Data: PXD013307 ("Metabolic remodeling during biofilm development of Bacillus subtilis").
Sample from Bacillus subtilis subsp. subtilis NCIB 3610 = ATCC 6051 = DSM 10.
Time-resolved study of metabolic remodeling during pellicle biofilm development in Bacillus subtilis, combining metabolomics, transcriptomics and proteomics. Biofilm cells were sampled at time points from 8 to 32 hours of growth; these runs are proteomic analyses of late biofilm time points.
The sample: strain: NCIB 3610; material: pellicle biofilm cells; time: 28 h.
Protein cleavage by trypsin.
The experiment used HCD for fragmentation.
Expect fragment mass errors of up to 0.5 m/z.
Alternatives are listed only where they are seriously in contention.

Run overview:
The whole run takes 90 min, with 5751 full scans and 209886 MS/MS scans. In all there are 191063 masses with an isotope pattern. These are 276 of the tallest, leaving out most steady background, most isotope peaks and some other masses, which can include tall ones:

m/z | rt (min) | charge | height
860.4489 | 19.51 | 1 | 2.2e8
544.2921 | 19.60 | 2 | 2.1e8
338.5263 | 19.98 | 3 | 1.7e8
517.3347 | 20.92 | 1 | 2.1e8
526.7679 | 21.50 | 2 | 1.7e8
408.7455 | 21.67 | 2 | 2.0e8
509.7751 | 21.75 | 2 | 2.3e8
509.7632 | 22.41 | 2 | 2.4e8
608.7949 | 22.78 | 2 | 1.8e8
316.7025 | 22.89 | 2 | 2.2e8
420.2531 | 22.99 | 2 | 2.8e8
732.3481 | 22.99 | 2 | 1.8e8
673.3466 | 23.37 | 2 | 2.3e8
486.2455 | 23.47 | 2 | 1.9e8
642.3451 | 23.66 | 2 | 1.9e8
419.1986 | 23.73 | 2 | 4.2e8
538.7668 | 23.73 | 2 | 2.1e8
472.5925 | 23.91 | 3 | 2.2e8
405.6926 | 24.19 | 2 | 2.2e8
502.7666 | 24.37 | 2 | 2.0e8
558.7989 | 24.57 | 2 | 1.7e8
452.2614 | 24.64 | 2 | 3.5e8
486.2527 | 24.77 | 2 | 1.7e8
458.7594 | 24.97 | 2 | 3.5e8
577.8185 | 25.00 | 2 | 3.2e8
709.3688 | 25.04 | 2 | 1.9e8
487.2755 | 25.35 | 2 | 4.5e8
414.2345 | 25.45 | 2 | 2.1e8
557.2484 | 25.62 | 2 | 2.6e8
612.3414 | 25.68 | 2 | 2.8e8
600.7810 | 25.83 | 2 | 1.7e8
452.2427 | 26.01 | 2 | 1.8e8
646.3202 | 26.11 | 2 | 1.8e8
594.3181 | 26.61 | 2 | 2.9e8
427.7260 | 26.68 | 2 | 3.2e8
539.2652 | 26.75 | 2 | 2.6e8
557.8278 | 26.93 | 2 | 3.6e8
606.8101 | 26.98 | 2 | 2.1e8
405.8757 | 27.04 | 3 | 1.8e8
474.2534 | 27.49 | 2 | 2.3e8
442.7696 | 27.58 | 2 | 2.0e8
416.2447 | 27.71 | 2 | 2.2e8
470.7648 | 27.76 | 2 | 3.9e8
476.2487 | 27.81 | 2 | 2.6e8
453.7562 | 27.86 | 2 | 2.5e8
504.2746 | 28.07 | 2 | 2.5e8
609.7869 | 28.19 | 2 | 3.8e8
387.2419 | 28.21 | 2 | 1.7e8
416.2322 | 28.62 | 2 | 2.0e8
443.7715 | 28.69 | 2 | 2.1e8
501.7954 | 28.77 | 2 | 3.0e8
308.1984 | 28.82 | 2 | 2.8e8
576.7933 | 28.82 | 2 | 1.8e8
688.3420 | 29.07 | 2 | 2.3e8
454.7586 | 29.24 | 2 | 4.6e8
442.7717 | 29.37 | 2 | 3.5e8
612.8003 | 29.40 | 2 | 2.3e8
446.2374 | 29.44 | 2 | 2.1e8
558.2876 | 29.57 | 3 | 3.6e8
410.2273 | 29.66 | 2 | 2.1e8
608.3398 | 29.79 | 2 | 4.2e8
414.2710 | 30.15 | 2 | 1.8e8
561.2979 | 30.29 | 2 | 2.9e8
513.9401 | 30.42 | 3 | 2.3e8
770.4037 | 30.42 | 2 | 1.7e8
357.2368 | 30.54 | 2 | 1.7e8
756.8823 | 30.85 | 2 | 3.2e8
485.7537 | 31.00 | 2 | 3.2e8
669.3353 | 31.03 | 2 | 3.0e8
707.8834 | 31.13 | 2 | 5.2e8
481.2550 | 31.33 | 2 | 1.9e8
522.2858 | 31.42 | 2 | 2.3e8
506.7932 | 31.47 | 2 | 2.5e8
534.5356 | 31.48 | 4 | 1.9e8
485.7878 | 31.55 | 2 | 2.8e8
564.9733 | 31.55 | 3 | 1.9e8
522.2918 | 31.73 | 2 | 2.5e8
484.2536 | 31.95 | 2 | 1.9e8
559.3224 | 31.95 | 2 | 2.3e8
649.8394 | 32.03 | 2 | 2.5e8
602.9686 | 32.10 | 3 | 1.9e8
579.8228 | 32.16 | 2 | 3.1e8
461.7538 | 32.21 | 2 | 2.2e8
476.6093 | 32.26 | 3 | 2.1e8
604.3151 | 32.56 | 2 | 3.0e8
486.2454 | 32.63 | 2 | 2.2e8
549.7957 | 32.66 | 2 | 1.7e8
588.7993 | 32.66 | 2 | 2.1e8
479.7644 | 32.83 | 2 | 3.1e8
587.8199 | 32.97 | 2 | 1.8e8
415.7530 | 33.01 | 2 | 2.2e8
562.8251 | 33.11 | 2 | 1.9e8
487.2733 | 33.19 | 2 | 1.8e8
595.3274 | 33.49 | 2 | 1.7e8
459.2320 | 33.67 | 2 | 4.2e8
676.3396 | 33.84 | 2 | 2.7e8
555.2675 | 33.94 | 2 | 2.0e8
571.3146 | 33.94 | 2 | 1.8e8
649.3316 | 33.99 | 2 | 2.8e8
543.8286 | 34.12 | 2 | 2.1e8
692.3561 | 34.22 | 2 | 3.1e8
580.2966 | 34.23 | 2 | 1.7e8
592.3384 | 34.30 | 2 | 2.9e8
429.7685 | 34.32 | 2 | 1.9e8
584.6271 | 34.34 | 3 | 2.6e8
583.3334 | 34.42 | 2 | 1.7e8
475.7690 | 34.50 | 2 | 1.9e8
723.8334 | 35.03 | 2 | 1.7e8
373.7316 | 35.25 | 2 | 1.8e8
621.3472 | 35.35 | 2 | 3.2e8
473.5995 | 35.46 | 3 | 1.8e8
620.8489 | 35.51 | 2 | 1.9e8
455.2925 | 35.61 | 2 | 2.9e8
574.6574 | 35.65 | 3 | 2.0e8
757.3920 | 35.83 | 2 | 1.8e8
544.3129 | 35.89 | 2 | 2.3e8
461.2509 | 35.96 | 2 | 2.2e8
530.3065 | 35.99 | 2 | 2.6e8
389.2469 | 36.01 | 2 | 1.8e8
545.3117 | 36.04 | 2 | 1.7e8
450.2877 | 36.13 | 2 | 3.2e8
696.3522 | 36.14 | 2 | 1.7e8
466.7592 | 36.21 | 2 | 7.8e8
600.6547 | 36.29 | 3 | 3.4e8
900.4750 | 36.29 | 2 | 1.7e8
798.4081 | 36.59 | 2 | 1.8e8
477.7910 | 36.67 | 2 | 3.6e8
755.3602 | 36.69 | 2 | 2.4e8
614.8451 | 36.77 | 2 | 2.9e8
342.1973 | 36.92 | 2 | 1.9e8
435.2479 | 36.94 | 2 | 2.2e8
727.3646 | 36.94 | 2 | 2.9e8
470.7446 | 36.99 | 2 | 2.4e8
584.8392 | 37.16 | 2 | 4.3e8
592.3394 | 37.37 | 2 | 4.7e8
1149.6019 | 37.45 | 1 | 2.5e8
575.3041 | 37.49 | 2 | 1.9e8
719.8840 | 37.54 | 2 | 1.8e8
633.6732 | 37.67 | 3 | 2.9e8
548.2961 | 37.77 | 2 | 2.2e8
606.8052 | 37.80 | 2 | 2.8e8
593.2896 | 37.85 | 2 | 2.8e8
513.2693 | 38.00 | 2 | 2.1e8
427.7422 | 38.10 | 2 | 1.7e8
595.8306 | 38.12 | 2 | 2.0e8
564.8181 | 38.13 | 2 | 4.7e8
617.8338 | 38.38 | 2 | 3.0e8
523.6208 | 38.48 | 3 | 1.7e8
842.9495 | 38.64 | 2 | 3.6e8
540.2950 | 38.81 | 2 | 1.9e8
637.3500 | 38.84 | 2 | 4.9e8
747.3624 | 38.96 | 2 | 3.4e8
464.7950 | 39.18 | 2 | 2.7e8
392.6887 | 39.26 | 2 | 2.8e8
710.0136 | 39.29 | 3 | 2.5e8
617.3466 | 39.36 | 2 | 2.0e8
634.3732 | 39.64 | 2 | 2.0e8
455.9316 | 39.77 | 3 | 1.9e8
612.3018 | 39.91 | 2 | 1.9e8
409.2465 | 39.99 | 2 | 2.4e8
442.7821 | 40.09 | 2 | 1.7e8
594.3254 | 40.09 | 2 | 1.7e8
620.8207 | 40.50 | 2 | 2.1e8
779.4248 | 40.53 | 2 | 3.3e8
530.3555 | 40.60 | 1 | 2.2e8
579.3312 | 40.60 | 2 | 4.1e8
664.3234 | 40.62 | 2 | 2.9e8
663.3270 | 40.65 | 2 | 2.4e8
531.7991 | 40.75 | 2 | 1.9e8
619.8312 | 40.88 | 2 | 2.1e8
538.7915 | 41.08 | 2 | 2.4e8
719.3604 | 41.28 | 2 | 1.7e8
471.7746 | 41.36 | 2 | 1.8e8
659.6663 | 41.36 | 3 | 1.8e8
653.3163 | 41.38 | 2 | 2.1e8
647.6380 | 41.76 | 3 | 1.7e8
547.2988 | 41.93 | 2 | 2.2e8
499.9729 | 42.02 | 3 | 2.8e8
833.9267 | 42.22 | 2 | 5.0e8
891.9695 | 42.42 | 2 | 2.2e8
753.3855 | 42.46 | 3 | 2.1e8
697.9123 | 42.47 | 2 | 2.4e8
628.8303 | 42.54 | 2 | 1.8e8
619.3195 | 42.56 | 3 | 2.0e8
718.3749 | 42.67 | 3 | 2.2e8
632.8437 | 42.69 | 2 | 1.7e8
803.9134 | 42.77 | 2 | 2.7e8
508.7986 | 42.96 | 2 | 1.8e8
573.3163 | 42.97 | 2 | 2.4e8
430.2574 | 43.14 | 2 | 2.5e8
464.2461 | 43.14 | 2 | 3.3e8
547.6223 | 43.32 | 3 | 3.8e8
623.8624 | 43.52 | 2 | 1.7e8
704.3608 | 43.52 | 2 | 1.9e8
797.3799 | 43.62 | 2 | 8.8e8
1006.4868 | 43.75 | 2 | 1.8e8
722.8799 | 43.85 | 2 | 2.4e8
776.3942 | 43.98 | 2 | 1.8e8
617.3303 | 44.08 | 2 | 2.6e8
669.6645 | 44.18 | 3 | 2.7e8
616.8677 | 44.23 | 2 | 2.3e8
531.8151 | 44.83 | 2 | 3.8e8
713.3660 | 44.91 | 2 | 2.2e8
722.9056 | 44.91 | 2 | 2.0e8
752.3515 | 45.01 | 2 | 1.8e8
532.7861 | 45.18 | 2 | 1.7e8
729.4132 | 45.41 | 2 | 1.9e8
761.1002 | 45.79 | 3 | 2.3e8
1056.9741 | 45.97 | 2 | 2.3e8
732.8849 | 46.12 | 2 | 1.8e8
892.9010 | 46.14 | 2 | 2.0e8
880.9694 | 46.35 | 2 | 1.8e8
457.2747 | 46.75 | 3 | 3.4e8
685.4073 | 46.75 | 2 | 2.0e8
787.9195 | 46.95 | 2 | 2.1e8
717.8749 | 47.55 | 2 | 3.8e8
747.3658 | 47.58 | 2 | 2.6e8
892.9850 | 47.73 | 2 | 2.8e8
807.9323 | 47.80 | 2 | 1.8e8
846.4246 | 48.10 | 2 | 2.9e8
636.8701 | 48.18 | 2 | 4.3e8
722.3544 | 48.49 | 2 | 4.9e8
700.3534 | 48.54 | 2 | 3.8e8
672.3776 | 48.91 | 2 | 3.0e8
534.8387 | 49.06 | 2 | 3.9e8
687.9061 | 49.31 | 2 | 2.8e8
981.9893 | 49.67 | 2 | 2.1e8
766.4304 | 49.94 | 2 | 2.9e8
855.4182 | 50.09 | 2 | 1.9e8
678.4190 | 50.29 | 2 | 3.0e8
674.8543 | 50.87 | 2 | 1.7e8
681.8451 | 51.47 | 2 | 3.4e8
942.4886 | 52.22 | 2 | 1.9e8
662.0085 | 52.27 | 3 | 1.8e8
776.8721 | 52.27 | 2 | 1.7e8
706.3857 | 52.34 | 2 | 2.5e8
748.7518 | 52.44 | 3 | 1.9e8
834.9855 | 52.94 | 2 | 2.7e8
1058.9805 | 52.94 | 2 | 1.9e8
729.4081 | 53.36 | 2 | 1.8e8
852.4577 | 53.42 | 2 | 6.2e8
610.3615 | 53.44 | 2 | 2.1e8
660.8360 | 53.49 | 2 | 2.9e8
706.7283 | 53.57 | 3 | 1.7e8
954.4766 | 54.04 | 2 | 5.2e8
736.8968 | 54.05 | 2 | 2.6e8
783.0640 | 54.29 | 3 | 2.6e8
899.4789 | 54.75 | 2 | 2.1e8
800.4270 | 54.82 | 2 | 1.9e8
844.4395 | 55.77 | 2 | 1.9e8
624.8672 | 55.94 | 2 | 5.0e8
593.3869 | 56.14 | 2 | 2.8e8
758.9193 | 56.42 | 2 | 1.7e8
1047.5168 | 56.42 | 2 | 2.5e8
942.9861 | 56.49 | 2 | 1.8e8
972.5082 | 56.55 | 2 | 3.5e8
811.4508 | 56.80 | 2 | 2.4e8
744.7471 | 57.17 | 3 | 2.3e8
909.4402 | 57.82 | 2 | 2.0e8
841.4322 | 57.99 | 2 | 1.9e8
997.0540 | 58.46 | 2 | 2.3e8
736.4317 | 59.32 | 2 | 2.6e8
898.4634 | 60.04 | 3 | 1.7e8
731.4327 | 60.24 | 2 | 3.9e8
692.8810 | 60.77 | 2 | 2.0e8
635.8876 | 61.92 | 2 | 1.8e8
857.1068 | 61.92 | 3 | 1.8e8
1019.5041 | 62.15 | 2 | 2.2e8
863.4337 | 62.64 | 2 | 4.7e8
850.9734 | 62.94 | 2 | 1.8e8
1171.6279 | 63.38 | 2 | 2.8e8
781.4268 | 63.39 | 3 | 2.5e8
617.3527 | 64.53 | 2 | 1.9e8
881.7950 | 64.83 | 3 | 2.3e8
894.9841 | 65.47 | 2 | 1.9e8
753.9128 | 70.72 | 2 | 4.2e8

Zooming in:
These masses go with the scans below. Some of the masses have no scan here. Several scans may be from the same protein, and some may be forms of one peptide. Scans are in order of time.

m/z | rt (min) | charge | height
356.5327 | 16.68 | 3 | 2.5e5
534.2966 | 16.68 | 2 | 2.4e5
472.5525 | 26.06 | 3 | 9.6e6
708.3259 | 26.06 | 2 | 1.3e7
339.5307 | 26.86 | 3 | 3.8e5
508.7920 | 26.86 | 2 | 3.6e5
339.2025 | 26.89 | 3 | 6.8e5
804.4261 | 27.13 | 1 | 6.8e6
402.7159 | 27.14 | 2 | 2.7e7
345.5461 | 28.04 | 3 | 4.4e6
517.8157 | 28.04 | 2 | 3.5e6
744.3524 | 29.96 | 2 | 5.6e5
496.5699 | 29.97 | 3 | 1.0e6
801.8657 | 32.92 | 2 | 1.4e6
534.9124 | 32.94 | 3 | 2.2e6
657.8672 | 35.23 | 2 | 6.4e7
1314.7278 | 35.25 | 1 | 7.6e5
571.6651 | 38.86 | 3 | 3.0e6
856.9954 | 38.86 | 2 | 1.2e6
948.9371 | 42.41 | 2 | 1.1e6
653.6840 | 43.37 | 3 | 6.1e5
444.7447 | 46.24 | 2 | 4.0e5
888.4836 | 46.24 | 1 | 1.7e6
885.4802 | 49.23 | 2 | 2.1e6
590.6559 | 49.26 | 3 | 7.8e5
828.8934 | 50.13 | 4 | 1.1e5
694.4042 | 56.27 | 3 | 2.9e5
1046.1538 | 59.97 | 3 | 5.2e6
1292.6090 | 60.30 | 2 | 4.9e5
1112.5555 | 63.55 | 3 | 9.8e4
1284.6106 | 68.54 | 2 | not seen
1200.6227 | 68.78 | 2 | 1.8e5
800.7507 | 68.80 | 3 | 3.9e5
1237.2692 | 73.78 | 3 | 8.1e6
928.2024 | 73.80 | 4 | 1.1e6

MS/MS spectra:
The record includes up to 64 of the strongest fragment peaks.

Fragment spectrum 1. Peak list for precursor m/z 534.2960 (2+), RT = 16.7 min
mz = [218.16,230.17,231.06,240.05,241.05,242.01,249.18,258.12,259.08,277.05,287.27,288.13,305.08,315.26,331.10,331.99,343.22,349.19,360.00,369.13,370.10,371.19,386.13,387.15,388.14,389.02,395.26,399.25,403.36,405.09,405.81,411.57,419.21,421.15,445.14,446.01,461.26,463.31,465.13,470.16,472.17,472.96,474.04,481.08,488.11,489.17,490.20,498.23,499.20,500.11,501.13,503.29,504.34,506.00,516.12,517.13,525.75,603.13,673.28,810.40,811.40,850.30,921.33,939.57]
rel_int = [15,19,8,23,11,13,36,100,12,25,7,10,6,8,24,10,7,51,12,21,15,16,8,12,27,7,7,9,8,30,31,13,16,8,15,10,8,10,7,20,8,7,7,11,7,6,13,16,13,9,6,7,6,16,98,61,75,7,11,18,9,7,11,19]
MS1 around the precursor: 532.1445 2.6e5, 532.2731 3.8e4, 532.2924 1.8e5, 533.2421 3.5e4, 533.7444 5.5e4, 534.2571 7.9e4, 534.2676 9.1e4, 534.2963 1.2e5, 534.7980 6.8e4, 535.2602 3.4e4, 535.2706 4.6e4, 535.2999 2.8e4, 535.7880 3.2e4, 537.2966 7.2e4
Candidate sequences:
1. KEHVENLAK - 99%
Protein: Aconitate hydratase A (citB, P09339)
Peak assignments: y2 (218.16) | a2 (230.17) | b2-H2O (240.05) | b2 (258.12) | y3 (331.10) | b3 (395.26) | y7^2 (405.81) | y4 (445.14) | y6 (673.28) | y7 (810.40) | y7 M+1 (811.40) | b7 (850.30) | b8 (921.33) | y8 (939.57)

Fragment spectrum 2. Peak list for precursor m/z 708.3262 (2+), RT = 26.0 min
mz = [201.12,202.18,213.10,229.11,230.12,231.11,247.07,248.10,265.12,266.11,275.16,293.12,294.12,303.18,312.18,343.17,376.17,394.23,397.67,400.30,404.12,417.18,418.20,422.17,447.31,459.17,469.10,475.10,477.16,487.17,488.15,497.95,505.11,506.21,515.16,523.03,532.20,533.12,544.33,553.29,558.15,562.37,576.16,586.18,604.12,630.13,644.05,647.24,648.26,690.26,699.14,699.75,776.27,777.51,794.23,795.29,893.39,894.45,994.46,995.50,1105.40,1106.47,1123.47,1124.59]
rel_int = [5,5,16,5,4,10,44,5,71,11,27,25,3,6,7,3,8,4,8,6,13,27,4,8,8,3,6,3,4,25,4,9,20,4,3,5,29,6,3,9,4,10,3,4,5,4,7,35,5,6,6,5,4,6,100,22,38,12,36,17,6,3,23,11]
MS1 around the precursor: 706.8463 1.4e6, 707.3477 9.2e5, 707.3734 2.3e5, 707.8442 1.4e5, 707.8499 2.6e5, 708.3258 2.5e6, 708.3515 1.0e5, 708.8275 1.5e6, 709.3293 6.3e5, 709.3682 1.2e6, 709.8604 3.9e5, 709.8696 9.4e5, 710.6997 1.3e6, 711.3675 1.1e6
Candidate sequences:
1. EYETVFDDNKR - 99%
Protein: Aconitate hydratase A (citB, P09339)
Peak assignments: a2 (265.12) | b2-H2O (275.16) | b2 (293.12) | y2 (303.18) | a3 (394.23) | y6^2 (397.67) | b3-H2O (404.12) | y3 (417.18) | y3 M+1 (418.20) | b3 (422.17) | y7^2 (447.31) | y8^2 (497.95) | b4-H2O (505.11) | b4-H2O M+1 (506.21) | y4-NH3 (515.16) | b4 (523.03) | y4 (532.20) | y4 M+1 (533.12) | y9-H2O^2 (553.29) | y9^2 (562.37) | b5-H2O (604.12) | y5-NH3 (630.13) | y5 (647.24) | y5 M+1 (648.26) | y6-H2O (776.27) | y6 (794.23) | y6 M+1 (795.29) | y7 (893.39) | y7 M+1 (894.45) | y8 (994.46) | y8 M+1 (995.50) | y9-H2O (1105.40) | y9 (1123.47) | y9 M+1 (1124.59)

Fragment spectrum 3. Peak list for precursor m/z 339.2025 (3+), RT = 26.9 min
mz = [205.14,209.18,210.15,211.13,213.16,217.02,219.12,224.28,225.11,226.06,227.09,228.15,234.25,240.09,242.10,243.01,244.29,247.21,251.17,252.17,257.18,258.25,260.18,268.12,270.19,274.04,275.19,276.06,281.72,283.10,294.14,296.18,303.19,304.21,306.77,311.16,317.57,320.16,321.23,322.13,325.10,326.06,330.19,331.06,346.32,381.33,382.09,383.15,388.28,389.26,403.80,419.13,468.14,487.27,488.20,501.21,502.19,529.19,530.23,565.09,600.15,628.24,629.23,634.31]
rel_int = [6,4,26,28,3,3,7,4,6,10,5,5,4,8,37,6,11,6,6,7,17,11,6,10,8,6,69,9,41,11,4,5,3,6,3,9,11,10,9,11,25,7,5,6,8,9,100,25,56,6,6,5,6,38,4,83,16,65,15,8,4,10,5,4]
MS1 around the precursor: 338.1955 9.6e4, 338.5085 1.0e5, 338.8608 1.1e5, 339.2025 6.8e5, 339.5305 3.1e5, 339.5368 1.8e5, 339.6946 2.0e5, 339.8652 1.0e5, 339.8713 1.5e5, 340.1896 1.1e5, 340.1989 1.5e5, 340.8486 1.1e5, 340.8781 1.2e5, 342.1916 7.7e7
Candidate sequences:
1. QVD[Dehydrated]GFVIKK - 85%
2. another sequence or form - 15%
Protein: Aconitate hydratase A (citB, P09339)
Peak assignments: y4^2 (244.29) | y2-H2O (257.18) | y2 (275.19) | y5^2 (317.57) | b3 (325.10) | y6^2 (346.32) | b4 (382.09) | b4 M+1 (383.15) | y3 (388.28) | y3 M+1 (389.26) | y4 (487.27) | y4 M+1 (488.20) | b5 (529.19) | b5 M+1 (530.23) | b6 (628.24) | b6 M+1 (629.23) | y5 (634.31)

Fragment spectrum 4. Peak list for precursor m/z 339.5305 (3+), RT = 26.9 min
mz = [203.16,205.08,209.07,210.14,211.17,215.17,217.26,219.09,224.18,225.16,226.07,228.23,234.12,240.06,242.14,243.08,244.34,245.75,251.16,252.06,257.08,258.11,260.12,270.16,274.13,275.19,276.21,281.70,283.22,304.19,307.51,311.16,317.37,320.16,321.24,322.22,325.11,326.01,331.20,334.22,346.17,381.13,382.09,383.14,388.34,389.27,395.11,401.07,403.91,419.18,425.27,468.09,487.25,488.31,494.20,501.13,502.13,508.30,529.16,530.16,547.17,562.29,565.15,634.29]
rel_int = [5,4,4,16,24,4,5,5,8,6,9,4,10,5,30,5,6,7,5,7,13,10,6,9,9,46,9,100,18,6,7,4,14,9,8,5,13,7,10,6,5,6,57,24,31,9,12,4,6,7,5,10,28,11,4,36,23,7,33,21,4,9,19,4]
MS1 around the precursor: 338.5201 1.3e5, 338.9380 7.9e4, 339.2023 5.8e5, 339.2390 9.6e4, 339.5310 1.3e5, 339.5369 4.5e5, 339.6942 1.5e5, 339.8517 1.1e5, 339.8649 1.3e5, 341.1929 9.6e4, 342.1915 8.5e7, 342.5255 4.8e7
Compared with scan 3, the neutral mass is about 0.98 Da heavier. Shared peaks include that scan's y2, y3, y4 and y5.
Candidate sequences:
1. [Gln->pyro-Glu]-QVDGFVIKK - 99%
Protein: Aconitate hydratase A (citB, P09339)
Peak assignments: b2 (211.17) | y2 (275.19) | y3 (388.34) | y3 M+1 (389.27) | y4 (487.25) | y4 M+1 (488.31) | y5 (634.29)

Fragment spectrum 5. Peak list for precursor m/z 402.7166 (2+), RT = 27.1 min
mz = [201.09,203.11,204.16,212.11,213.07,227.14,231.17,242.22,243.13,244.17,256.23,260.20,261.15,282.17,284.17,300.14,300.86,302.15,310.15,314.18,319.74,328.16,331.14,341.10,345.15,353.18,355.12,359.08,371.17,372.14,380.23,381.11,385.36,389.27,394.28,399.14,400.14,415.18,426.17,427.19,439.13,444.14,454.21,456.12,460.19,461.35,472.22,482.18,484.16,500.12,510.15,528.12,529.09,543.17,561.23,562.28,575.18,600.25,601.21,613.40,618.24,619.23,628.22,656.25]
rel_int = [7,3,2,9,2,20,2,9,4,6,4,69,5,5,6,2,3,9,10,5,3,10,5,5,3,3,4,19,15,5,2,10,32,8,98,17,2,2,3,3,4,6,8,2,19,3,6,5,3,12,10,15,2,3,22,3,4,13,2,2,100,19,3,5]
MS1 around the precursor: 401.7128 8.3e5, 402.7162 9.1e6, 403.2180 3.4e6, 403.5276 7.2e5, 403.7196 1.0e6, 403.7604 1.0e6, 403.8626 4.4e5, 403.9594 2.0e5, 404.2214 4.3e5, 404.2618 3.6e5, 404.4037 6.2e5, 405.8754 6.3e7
Candidate sequences:
1. WGTAELK - 85%
2. another sequence or form - 15%
Protein: Aconitate hydratase A (citB, P09339)
Peak assignments: y2 (260.20) | b3 (345.15) | y3-H2O (371.17) | y3 (389.27) | y4 (460.19) | y4 M+1 (461.35) | y5 (561.23) | y5 M+1 (562.28) | y6-H2O (600.25) | y6 (618.24) | y6 M+1 (619.23)

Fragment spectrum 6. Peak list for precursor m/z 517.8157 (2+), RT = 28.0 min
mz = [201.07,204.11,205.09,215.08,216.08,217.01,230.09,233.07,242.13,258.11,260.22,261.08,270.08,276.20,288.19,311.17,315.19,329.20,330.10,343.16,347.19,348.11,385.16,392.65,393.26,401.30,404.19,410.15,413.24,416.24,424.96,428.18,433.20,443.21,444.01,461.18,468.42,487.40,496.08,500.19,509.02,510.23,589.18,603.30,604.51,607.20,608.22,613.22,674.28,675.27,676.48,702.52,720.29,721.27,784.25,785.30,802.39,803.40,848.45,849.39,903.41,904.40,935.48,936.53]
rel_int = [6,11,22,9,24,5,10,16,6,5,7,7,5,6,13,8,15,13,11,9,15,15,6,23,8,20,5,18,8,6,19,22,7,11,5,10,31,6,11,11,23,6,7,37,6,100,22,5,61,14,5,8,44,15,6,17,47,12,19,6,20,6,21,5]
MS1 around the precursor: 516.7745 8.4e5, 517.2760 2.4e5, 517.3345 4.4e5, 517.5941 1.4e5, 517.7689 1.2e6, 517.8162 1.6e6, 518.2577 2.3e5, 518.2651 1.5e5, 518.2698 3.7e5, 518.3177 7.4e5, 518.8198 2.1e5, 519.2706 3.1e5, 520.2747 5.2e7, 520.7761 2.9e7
Candidate sequences:
1. VSKLPYSIK - 99%
Protein: Aconitate hydratase A (citB, P09339)
Peak assignments: y2-H2O (242.13) | y2 (260.22) | b3 (315.19) | y3 (347.19) | b4-H2O (410.15) | y7^2 (424.96) | b4 (428.18) | y8^2 (468.42) | parent-H2O^2 (509.02) | y5-H2O (589.18) | y5 (607.20) | y5 M+1 (608.22) | y6 (720.29) | y6 M+1 (721.27) | y7 (848.45) | y7 M+1 (849.39) | y8 (935.48) | y8 M+1 (936.53)

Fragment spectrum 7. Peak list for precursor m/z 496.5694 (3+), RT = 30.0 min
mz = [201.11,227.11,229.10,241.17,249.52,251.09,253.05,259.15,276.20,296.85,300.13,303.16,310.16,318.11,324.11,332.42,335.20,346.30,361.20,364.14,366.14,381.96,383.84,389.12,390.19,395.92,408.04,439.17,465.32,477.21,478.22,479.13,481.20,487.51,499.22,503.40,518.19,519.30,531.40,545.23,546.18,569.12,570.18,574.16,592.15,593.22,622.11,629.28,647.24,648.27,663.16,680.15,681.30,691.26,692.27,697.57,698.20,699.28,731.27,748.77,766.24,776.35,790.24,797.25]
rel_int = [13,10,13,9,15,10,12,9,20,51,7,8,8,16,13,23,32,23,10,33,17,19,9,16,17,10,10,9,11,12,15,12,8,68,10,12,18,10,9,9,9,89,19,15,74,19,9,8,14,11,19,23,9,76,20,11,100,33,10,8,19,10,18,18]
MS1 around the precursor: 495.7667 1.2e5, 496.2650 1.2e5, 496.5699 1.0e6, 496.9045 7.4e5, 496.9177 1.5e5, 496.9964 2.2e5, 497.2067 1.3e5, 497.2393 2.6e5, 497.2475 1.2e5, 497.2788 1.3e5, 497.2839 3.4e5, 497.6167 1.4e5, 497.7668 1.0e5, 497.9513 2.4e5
Candidate sequences:
1. PEHIDVVEAYC[Carbamidomethyl]R - 99%
Protein: Aconitate hydratase A (citB, P09339)
Peak assignments: b5^2 (296.85) | y2 (335.20) | b6^2 (346.30) | b3 (364.14) | b4 (477.21) | y4 (569.12) | y4 M+1 (570.18) | b5-H2O (574.16) | b5 (592.15) | b5 M+1 (593.22) | y5-H2O (680.15) | y5-H2O M+1 (681.30) | b6 (691.26) | b6 M+1 (692.27) | y5 (698.20) | y5 M+1 (699.28) | b7 (790.24) | y6 (797.25)

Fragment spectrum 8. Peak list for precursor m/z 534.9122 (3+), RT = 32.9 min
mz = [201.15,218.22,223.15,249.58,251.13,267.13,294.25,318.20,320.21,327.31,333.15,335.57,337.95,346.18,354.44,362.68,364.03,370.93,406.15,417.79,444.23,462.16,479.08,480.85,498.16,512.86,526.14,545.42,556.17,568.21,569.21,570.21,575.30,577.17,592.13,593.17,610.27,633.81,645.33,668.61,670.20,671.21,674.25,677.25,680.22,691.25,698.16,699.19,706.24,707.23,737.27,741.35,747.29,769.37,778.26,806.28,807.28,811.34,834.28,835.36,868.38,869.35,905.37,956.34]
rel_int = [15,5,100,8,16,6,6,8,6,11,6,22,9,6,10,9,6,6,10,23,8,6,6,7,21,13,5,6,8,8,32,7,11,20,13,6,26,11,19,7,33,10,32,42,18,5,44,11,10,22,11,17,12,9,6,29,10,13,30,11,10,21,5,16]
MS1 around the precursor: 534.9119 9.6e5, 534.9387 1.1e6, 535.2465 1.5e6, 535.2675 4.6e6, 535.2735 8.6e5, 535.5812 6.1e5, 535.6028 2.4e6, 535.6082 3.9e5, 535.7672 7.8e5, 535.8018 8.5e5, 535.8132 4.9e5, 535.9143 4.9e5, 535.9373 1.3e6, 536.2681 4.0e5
Relative to scan 7, this peptide measures about 115.03 Da heavier. Recurring here: that scan's y4 and y5. Shifted by that mass, divided by the ion's charge: scan 7's b3 to 479.08 (b4 here), b4 to 592.13 (b5 here), b5 to 707.23 (b6 here), b5^2 to 354.44 (b6^2 here), b6 to 806.28 (b7 here).
Candidate sequences:
1. DPEHIDVVEAYC[Carbamidomethyl]R - 99%
Protein: Aconitate hydratase A (citB, P09339)
Peak assignments: y3^2 (249.58) | b6^2 (354.44) | b8-H2O^2 (444.23) | b4 (479.08) | y3 (498.16) | y4 (569.21) | y4 M+1 (570.21) | b5 (592.13) | b5 M+1 (593.17) | y5-H2O (680.22) | y5 (698.16) | y5 M+1 (699.19) | b6 (707.23) | b7 (806.28) | b7 M+1 (807.28) | b8 (905.37)

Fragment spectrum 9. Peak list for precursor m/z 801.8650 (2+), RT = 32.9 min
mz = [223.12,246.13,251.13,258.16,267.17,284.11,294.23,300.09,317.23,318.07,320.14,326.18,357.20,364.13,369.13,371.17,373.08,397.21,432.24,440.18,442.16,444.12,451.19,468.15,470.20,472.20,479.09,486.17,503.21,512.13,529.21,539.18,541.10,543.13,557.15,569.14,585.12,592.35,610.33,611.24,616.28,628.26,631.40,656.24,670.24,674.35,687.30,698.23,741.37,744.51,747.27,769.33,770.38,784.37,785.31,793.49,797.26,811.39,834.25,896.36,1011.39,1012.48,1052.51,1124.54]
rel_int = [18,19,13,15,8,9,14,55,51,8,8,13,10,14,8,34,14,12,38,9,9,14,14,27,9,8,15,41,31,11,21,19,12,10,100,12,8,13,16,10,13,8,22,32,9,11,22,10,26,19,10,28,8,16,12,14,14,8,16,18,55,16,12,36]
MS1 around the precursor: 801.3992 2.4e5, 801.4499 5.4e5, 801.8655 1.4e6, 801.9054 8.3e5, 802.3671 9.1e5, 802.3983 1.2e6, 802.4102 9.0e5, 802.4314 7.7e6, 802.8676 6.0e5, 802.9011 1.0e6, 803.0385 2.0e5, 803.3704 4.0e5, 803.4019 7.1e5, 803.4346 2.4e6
Same neutral mass as scan 8, in a different charge state and at about the same time. Shared peaks include that scan's b4, b5, y4 and y5.
Candidate sequences:
1. DPEHIDVVEAYC[Carbamidomethyl]R - 99%
Protein: Aconitate hydratase A (citB, P09339)
Peak assignments: y2-H2O (317.23) | a4 (451.19) | b4 (479.09) | y4 (569.14) | b5 (592.35) | y10^2 (631.40) | y5 (698.23) | y12^2 (744.51) | y6 (797.26) | y7 (896.36) | y8 (1011.39) | y8 M+1 (1012.48) | y9 (1124.54)

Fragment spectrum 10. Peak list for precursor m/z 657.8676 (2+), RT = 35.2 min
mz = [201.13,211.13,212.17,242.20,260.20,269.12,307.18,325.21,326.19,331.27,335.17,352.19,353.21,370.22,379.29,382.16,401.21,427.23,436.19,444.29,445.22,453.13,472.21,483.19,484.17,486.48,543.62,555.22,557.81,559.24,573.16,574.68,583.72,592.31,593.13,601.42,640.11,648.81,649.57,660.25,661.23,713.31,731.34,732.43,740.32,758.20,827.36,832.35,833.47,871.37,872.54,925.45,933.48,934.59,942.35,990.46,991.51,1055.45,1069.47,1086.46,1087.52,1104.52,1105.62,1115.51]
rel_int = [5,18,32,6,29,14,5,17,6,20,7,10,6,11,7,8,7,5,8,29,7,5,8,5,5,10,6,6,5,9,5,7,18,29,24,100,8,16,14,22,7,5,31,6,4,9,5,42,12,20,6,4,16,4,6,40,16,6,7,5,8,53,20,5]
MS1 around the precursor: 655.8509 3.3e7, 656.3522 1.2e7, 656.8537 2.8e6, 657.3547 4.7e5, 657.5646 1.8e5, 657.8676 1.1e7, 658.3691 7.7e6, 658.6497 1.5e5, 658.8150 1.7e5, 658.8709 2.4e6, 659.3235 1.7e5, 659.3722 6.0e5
Candidate sequences:
1. LPNGTTATDLALK - 99%
Protein: Aconitate hydratase A (citB, P09339)
Peak assignments: b2 (211.13) | y2-H2O (242.20) | y2 (260.20) | b3-H2O (307.18) | b3 (325.21) | y3 (331.27) | b4 (382.16) | y4-NH3 (427.23) | y4 (444.29) | y4 M+1 (445.22) | b5 (483.19) | y5 (559.24) | y12-H2O^2 (592.31) | y12^2 (601.42) | parent-H2O^2 (648.81) | y6 (660.25) | y6 M+1 (661.23) | y7-H2O (713.31) | y7 (731.34) | y7 M+1 (732.43) | y8 (832.35) | y8 M+1 (833.47) | b9 (871.37) | b9 M+1 (872.54) | y9 (933.48) | y9 M+1 (934.59) | y10 (990.46) | y10 M+1 (991.51) | b11 (1055.45) | y11-H2O (1086.46) | y11-NH3 (1087.52) | y11 (1104.52) | y11 M+1 (1105.62)

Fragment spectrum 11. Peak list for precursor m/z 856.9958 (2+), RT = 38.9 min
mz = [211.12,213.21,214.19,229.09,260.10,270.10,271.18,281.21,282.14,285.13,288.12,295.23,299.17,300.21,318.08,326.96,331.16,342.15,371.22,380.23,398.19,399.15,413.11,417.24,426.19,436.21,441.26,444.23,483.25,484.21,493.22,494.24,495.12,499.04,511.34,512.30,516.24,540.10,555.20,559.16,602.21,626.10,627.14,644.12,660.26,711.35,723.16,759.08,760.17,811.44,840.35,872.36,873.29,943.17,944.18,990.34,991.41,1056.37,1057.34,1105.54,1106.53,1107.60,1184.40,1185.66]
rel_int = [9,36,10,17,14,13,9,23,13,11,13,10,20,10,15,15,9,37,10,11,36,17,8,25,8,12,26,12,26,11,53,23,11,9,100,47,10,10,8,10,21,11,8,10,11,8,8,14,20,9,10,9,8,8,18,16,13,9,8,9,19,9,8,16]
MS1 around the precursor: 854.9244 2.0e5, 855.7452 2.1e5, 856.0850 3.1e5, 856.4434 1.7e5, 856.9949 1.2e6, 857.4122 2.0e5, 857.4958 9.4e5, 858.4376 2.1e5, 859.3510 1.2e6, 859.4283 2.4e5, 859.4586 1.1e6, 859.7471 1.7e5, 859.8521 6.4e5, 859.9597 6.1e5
Relative to scan 10, this peptide measures about 398.26 Da heavier. Recurring here: that scan's y2, y3, y4, y5, y6 and y10.
Candidate sequences:
1. LVGKLPN[Deamidated]GTTATDLALK - 95%
Protein: Aconitate hydratase A (citB, P09339)
Peak assignments: b2 (213.21) | y2 (260.10) | b3 (270.10) | y3 (331.16) | b4-H2O (380.23) | b4 (398.19) | y4-H2O (426.19) | y4 (444.23) | b5-H2O (493.22) | b5 (511.34) | y5 (559.16) | y6 (660.26) | y10 (990.34) | y11 (1105.54) | y12-H2O (1184.40)

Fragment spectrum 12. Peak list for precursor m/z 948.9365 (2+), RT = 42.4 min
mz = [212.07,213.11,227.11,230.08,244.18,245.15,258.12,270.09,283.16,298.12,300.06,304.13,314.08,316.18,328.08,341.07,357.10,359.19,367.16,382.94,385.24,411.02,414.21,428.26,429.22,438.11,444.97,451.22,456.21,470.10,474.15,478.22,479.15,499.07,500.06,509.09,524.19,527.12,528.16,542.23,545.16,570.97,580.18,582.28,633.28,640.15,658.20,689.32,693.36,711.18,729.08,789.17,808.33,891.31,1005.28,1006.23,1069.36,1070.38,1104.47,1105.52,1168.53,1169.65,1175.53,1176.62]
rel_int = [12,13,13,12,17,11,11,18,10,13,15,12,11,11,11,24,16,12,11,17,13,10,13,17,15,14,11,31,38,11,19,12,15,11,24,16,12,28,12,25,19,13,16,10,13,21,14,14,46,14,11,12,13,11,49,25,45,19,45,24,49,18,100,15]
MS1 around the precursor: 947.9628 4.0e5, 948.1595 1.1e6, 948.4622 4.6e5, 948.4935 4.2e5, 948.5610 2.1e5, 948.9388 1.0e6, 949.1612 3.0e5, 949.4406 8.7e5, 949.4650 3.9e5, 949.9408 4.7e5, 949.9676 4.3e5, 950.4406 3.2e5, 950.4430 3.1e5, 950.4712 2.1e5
Candidate sequences:
1. AGTEDALAVNM[Oxidation]DLEFER - 99%
Protein: Aconitate hydratase A (citB, P09339)
Peak assignments: b3-H2O (212.07) | b3 (230.08) | y2 (304.13) | b4-H2O (341.07) | b4 (359.19) | y3 (451.22) | b5-H2O (456.21) | b5 (474.15) | b6-H2O (527.12) | b6-H2O M+1 (528.16) | b6 (545.16) | y4 (580.18) | b7 (658.20) | y5 (693.36) | y6 (808.33) | y8 (1069.36) | y8 M+1 (1070.38) | y9 (1168.53) | y9 M+1 (1169.65)

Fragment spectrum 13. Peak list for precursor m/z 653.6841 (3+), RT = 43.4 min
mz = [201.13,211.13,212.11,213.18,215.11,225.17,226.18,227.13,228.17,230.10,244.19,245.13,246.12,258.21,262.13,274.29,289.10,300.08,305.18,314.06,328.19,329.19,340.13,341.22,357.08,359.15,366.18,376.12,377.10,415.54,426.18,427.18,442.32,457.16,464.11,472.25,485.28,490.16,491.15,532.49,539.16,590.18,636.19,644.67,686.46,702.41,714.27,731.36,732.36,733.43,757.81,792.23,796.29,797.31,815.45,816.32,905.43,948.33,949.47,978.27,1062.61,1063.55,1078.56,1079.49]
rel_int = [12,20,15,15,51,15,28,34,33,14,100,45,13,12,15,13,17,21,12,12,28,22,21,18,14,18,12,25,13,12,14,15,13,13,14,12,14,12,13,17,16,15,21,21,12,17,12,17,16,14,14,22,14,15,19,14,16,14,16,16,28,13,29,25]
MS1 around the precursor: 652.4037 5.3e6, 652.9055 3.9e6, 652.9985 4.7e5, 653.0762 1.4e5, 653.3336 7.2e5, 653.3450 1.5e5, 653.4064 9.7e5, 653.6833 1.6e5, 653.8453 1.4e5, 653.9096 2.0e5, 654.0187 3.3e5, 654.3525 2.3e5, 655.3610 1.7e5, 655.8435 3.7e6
Candidate sequences:
1. WGTAELKDIDVPFKPSR - 90%
Protein: Aconitate hydratase A (citB, P09339)
Peak assignments: b2 or y4^2 (244.19) | y2 (262.13) | y3 (359.15) | y6 (731.36)

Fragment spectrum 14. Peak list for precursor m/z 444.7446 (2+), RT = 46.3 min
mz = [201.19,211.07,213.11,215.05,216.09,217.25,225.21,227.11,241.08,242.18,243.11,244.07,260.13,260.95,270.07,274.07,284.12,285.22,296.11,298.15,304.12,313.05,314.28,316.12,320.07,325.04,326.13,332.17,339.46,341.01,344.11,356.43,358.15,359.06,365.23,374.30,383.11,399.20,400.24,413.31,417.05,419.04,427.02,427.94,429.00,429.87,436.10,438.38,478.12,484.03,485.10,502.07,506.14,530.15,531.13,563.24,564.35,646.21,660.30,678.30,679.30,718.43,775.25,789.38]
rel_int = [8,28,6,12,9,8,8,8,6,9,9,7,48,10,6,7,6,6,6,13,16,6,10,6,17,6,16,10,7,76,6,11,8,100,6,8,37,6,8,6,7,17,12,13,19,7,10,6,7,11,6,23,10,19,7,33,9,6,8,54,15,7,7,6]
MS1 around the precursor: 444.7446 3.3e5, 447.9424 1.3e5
Relative to scan 4, the neutral mass is about 128.10 Da lighter. Recurring here: that scan's b2. Moved by the same mass: that scan's y3 to 260.13 (y2 here), y4 to 359.06 (y3 here), y5 to 506.14 (y4 here).
Candidate sequences:
1. [Gln->pyro-Glu]-QVDGFVIK - 99%
Protein: Aconitate hydratase A (citB, P09339)
Peak assignments: b2 (211.07) | y2-H2O (242.18) | y2 (260.13) | a3 (298.15) | b3 (326.13) | y3 (359.06) | b4 (383.11) | y4 (506.14) | b5 (530.15) | b5 M+1 (531.13) | y5 (563.24) | y5 M+1 (564.35) | y6-H2O (660.30) | y6 (678.30) | y6 M+1 (679.30)

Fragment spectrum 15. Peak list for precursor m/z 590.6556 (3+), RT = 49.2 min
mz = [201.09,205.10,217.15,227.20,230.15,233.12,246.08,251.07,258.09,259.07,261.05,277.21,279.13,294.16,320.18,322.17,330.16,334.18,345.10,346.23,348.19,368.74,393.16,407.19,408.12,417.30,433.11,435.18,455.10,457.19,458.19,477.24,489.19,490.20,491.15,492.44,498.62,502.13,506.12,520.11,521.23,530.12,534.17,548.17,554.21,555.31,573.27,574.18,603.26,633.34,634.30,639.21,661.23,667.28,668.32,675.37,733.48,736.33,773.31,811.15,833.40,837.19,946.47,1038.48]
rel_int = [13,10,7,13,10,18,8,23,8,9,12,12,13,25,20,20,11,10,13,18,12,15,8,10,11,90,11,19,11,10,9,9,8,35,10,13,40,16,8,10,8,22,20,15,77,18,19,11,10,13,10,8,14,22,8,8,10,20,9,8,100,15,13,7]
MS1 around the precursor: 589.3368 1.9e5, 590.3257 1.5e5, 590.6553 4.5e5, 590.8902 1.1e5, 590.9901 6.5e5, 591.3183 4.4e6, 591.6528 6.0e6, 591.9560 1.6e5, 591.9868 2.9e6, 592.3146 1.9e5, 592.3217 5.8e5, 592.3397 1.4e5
Candidate sequences:
1. VVTGYLVNSGLLPYM[Oxidation]K - 99%
Protein: Aconitate hydratase A (citB, P09339)
Peak assignments: y2 (294.16) | y5^2 (334.18) | y3 (457.19) | b5 or y9^2 (520.11) | y4 (554.21) | y4 M+1 (555.31) | b6 (633.34) | y5 (667.28) | y5 M+1 (668.32) | y13^2 (736.33) | y9 (1038.48)

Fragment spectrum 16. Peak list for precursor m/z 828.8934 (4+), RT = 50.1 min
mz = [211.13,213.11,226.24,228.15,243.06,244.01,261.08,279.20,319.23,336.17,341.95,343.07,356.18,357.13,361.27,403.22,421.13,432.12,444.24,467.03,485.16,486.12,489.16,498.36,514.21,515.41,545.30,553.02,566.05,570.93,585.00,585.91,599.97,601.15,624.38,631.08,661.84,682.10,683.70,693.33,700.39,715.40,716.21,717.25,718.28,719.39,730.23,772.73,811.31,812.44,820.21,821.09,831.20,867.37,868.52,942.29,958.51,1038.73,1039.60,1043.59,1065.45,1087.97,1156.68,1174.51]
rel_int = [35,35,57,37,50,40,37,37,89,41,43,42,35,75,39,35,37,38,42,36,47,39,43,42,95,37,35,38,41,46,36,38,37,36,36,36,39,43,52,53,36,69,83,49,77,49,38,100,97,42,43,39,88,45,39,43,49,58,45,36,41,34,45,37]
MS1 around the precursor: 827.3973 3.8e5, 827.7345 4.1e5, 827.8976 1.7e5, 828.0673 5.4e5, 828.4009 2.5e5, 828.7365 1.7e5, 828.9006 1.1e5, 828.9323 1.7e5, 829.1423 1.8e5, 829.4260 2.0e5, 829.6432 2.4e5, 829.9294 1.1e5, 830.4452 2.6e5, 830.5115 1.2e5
Candidate sequences:
1. WDNDSTYIQNPPFFEEM[Oxidation]SVEPGKVEPLK - 90%
Protein: Aconitate hydratase A (citB, P09339)
Peak assignments: y3 (357.13) | y8 (867.37) | y18^2 (1038.73)

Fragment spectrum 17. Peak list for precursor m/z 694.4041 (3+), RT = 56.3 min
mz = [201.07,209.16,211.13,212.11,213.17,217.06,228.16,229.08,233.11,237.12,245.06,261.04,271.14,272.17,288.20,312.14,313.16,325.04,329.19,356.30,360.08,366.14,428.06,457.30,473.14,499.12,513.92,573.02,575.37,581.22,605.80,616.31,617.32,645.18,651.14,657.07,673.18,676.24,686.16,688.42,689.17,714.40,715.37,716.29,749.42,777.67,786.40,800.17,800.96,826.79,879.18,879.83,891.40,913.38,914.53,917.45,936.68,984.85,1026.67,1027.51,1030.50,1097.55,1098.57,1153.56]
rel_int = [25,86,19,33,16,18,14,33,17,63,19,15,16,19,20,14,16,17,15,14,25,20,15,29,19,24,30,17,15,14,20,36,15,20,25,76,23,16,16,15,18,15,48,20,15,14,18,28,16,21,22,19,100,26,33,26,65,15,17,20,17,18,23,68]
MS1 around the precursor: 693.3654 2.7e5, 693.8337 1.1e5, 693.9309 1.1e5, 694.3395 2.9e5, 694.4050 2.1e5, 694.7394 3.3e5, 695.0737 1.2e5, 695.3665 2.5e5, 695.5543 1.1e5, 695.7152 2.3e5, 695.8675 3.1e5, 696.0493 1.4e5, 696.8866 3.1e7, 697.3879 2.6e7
Against scan 10, the neutral mass is about 766.47 Da heavier. Shared peaks include that scan's b2 and b3. Shifted by that mass, divided by the ion's charge: that scan's y2 to 1026.67 (y8 here), y3 to 1097.55 (y9 here), y12^2 to 984.85 (y18^2 here).
Candidate sequences:
1. LPNGTTATDLALK[Butyryl]VTQVLR - 85%
2. another sequence or form - 15%
Protein: Aconitate hydratase A (citB, P09339)
Peak assignments: b2 (211.13) | y2-NH3 (271.14) | y2 (288.20) | b3 (325.04) | y7^2 (457.30) | y8^2 (513.92) | y10^2 (605.80) | y5 (616.31) | y5 M+1 (617.32) | y18^3 (657.07) | parent-H2O^3 (688.42) | y12^2 (714.40) | y6 (715.37) | y6 M+1 (716.29) | y13^2 (749.42) | y14^2 (800.17) | y16^2 (879.18) | y7 (913.38) | y18^2 (984.85) | y8 (1026.67) | y9 (1097.55)

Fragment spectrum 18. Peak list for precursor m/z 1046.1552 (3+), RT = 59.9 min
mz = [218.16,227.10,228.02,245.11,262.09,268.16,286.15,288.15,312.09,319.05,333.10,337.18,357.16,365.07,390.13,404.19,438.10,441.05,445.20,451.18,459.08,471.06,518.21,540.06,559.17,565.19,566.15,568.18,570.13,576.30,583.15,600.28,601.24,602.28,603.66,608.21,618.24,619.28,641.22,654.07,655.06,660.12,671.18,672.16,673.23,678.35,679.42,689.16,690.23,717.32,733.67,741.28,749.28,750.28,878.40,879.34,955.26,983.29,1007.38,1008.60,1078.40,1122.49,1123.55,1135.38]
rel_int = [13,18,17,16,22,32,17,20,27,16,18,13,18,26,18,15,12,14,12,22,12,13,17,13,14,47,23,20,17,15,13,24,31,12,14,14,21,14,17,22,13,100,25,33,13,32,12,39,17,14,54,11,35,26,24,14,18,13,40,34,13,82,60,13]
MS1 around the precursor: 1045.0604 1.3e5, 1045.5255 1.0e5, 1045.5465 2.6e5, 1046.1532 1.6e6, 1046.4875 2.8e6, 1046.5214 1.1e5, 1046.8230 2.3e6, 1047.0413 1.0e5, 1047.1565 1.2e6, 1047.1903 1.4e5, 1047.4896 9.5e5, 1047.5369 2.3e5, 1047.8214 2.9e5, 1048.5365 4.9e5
Candidate sequences:
1. ATIANM[Oxidation]APEYGATC[Carbamidomethyl]GFFPVDEEALNYLR - 99%
Protein: Aconitate hydratase A (citB, P09339)
Peak assignments: b3-H2O (268.16) | b3 (286.15) | y2 (288.15) | b4 (357.16) | y3 (451.18) | y4 (565.19) | y4 M+1 (566.15) | b6-NH3 (601.24) | b6-NH3 M+1 (602.28) | b6 (618.24) | y5 (678.35) | y5 M+1 (679.42) | b7 (689.16) | b7 M+1 (690.23) | y6 (749.28) | y7 (878.40) | y7 M+1 (879.34) | y8 (1007.38) | b10 (1078.40) | y9 (1122.49) | y9 M+1 (1123.55) | b11 (1135.38)

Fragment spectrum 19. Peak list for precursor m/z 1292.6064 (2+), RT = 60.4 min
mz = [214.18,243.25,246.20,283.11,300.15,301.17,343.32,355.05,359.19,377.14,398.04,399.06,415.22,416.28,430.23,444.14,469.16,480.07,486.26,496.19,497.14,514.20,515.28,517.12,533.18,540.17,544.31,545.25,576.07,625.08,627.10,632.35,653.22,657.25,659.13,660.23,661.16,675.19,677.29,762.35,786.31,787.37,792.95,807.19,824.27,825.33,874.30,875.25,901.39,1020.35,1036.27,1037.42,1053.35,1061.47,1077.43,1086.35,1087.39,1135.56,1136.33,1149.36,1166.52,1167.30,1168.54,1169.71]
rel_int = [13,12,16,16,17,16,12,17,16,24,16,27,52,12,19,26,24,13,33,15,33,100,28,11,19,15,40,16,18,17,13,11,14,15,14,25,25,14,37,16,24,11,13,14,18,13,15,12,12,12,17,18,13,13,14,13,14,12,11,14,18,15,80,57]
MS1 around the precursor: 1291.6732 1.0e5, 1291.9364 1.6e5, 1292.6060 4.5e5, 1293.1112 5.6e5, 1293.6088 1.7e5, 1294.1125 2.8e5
Candidate sequences:
1. DGQNVYFNDIWPSM[Oxidation]DEINALVK - 99%
Protein: Aconitate hydratase A (citB, P09339)
Peak assignments: y2 (246.20) | b3-H2O (283.11) | y3 (359.19) | b4-NH3 (398.04) | b4 (415.22) | b4 M+1 (416.28) | y4 (430.23) | a5 (486.26) | b5-H2O (496.19) | b5-NH3 (497.14) | b5 (514.20) | b5 M+1 (515.28) | y5 (544.31) | y5 M+1 (545.25) | b6-NH3 (660.23) | b6 (677.29) | y7 (786.31) | y7 M+1 (787.37) | b7 (824.27) | y8 (901.39) | b9-NH3 or y17^2 (1036.27) | b9 (1053.35) | y10 (1135.56) | b10-NH3 (1149.36) | b10 (1166.52)

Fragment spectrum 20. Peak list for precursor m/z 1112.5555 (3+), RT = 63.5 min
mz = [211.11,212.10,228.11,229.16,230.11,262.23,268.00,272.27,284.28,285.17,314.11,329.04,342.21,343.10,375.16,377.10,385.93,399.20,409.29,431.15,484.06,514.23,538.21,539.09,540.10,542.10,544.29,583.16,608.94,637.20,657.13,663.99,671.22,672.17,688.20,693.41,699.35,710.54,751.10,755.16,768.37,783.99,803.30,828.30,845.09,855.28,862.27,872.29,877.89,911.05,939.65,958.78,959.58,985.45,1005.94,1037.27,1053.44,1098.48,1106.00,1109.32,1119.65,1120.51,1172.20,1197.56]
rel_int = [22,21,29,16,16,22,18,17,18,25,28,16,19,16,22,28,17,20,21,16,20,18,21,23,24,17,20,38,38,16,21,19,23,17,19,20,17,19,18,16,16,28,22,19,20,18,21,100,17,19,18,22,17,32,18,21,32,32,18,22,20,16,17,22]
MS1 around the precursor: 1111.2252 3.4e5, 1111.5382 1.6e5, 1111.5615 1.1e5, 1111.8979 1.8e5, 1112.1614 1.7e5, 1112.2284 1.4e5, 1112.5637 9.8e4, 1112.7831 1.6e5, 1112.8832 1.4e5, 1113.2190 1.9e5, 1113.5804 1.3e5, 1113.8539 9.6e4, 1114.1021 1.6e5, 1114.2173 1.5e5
Candidate sequences:
1. TDPIGVGKDGQNVYFNDIWPSMDEINALVK - 90%
Protein: Aconitate hydratase A (citB, P09339)
Peak assignments: y2-H2O (228.11) | b3 (314.11) | b5 (484.06) | y5 (544.29) | b6 (583.16) | y11^2 (608.94) | y6 (657.13) | b8 or y7-H2O (768.37) | b17^2 (911.05) | y10 (1119.65) | y10 M+1 (1120.51)

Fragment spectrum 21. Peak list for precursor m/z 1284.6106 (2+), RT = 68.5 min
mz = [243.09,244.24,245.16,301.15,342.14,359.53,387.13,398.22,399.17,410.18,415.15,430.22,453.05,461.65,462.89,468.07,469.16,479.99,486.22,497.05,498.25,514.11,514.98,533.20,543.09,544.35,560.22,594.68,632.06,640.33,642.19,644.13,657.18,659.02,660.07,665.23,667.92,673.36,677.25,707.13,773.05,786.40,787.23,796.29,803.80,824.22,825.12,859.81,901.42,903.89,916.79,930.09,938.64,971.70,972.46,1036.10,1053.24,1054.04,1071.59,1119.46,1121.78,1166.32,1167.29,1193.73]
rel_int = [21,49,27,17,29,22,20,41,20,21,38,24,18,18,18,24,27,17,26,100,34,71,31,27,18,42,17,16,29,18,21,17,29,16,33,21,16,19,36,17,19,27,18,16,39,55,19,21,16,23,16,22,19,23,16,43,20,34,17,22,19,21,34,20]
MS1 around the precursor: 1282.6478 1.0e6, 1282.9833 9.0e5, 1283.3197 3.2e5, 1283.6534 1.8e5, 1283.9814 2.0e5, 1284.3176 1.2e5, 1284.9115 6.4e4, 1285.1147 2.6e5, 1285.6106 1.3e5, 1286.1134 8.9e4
Compared with scan 19, the neutral mass is about 15.99 Da lighter. The peaks in common include scan 19's b6, b7, b9, b10, y4, y5, y7 and y8. Shifted by that mass: that scan's y10 to 1119.46.
Candidate sequences:
1. DGQNVYFNDIWPSMDEINALVK - 99%
Protein: Aconitate hydratase A (citB, P09339)
Peak assignments: b3 (301.15) | y3-NH3 (342.14) | a4 (387.13) | b4 (415.15) | y4 (430.22) | a5 (486.22) | b5-NH3 (497.05) | b5-NH3 M+1 (498.25) | b5 (514.11) | b5 M+1 (514.98) | y5 (544.35) | y6-NH3 (640.33) | y6 (657.18) | b6-NH3 (660.07) | b6 (677.25) | y7 (786.40) | a7 (796.29) | b7 (824.22) | b7 M+1 (825.12) | y8 (901.42) | b9 (1053.24) | y10 (1119.46) | b10 (1166.32)

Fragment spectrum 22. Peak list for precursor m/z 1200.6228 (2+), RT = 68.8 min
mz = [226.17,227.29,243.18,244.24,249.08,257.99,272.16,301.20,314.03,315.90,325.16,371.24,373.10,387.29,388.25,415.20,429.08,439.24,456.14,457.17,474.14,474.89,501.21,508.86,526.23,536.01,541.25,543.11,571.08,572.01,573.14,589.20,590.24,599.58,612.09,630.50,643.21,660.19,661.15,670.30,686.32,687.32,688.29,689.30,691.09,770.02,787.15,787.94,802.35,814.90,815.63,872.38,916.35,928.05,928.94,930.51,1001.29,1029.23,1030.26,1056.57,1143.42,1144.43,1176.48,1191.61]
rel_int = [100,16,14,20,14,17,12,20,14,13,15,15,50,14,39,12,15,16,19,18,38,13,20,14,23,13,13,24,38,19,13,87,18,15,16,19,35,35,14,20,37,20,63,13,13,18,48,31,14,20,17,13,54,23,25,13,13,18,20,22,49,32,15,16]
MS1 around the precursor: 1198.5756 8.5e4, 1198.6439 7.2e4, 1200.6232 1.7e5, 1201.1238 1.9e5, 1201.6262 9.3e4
Candidate sequences:
1. PQFTDVVEIDLSQIEANLSGPK - 99%
Protein: Aconitate hydratase A (citB, P09339)
Peak assignments: b2 or y2-H2O (226.17) | y2 (244.24) | y3 (301.20) | b3 (373.10) | y4 (388.25) | b4-H2O (456.14) | b4 (474.14) | y5 (501.21) | b5-H2O (571.08) | b5-H2O M+1 (572.01) | b5 (589.20) | b5 M+1 (590.24) | a6 (660.19) | b6-H2O (670.30) | y7 (686.32) | y7 M+1 (687.32) | b6 (688.29) | b6 M+1 (689.30) | b7 (787.15) | b8 (916.35) | b9 (1029.23) | y10 (1056.57) | y11 (1143.42) | parent-H2O^2 (1191.61)

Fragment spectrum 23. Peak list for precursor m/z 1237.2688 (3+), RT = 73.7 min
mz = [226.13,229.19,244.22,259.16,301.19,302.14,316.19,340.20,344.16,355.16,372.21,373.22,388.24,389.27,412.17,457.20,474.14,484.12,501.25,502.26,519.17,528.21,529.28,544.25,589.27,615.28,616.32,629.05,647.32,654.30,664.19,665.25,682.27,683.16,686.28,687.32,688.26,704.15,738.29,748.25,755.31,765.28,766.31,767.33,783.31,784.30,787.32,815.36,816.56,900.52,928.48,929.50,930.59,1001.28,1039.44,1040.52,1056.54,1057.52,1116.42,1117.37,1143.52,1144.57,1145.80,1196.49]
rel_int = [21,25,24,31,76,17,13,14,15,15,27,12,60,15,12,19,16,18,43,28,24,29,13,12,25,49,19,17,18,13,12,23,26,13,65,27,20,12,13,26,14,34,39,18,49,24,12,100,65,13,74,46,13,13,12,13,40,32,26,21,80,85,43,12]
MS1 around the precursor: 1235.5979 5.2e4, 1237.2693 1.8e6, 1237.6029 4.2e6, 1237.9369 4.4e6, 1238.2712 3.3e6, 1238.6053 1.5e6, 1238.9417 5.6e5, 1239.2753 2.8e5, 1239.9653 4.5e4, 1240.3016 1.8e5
Relative to scan 22, the neutral mass is about 1309.55 Da heavier. Recurring here: scan 22's y2, y3, y4, y5, y7, y10 and y11.
Candidate sequences:
1. SNGLFYTPDAEDPQFTDVVEIDLSQIEANLSGPK - 90%
Protein: Aconitate hydratase A (citB, P09339)
Peak assignments: y2-H2O (226.13) | y2 (244.22) | b3 (259.16) | y3 (301.19) | a4 or y7^2 (344.16) | b4-NH3 (355.16) | b4 (372.21) | y4 (388.24) | y4 M+1 (389.27) | y5 (501.25) | b5 (519.17) | y6 (615.28) | y6 M+1 (616.32) | a6 (654.30) | b6-H2O (664.19) | b6-NH3 (665.25) | b6 (682.27) | b6 M+1 (683.16) | y7 (686.28) | y7 M+1 (687.32) | a7 (755.31) | b7-H2O (765.28) | b7-NH3 (766.31) | b7-NH3 M+1 (767.33) | b7 (783.31) | b7 M+1 (784.30) | y8 (815.36) | y9 (928.48) | y9 M+1 (929.50) | y10 (1056.54) | y10 M+1 (1057.52) | y11 (1143.52)

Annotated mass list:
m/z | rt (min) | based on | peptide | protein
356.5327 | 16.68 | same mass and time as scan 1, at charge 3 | KEHVENLAK | citB
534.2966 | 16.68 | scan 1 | KEHVENLAK | citB
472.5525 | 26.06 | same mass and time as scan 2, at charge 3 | EYETVFDDNKR | citB
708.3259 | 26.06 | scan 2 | EYETVFDDNKR | citB
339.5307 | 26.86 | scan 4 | [Gln->pyro-Glu]-QVDGFVIKK | citB
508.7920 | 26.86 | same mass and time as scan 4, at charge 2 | [Gln->pyro-Glu]-QVDGFVIKK | citB
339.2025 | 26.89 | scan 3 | QVD[Dehydrated]GFVIKK | citB
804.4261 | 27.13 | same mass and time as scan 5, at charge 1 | WGTAELK | citB
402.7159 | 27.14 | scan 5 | WGTAELK | citB
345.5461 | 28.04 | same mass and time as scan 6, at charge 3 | VSKLPYSIK | citB
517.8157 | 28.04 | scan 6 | VSKLPYSIK | citB
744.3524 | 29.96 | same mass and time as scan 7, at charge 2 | PEHIDVVEAYC[Carbamidomethyl]R | citB
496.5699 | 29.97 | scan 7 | PEHIDVVEAYC[Carbamidomethyl]R | citB
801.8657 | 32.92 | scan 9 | DPEHIDVVEAYC[Carbamidomethyl]R | citB
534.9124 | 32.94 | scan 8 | DPEHIDVVEAYC[Carbamidomethyl]R | citB
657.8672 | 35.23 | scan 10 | LPNGTTATDLALK | citB
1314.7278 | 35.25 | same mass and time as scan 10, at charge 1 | LPNGTTATDLALK | citB
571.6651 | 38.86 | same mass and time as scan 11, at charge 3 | LVGKLPN[Deamidated]GTTATDLALK | citB
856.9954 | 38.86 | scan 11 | LVGKLPN[Deamidated]GTTATDLALK | citB
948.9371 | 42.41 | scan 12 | AGTEDALAVNM[Oxidation]DLEFER | citB
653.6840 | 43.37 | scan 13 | WGTAELKDIDVPFKPSR | citB
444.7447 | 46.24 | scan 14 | [Gln->pyro-Glu]-QVDGFVIK | citB
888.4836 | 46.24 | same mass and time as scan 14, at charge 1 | [Gln->pyro-Glu]-QVDGFVIK | citB
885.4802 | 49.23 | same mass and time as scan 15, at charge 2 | VVTGYLVNSGLLPYM[Oxidation]K | citB
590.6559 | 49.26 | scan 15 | VVTGYLVNSGLLPYM[Oxidation]K | citB
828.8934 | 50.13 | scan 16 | WDNDSTYIQNPPFFEEM[Oxidation]SVEPGKVEPLK | citB
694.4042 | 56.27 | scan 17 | LPNGTTATDLALK[Butyryl]VTQVLR | citB
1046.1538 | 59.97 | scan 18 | ATIANM[Oxidation]APEYGATC[Carbamidomethyl]GFFPVDEEALNYLR | citB
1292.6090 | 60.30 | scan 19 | DGQNVYFNDIWPSM[Oxidation]DEINALVK | citB
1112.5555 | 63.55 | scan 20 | TDPIGVGKDGQNVYFNDIWPSMDEINALVK | citB
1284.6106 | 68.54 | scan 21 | DGQNVYFNDIWPSMDEINALVK | citB
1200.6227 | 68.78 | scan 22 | PQFTDVVEIDLSQIEANLSGPK | citB
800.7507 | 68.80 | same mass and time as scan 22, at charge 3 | PQFTDVVEIDLSQIEANLSGPK | citB
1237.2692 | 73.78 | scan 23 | SNGLFYTPDAEDPQFTDVVEIDLSQIEANLSGPK | citB
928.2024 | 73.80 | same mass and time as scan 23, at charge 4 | SNGLFYTPDAEDPQFTDVVEIDLSQIEANLSGPK | citB

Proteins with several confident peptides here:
- Scans 1, 2, 3, 4, 5, 6, 7, 8, 9, 10, 11, 12, 13, 14, 15, 16, 17, 18, 19, 20, 21, 22 and 23: 20 peptides of Aconitate hydratase A (citB, P09339). These scans cover residues 42-50, 59-92, 143-159, 261-283, 308-335, 340-386, 490-505, 585-614, 625-635 and 649-676 of its 909 residues.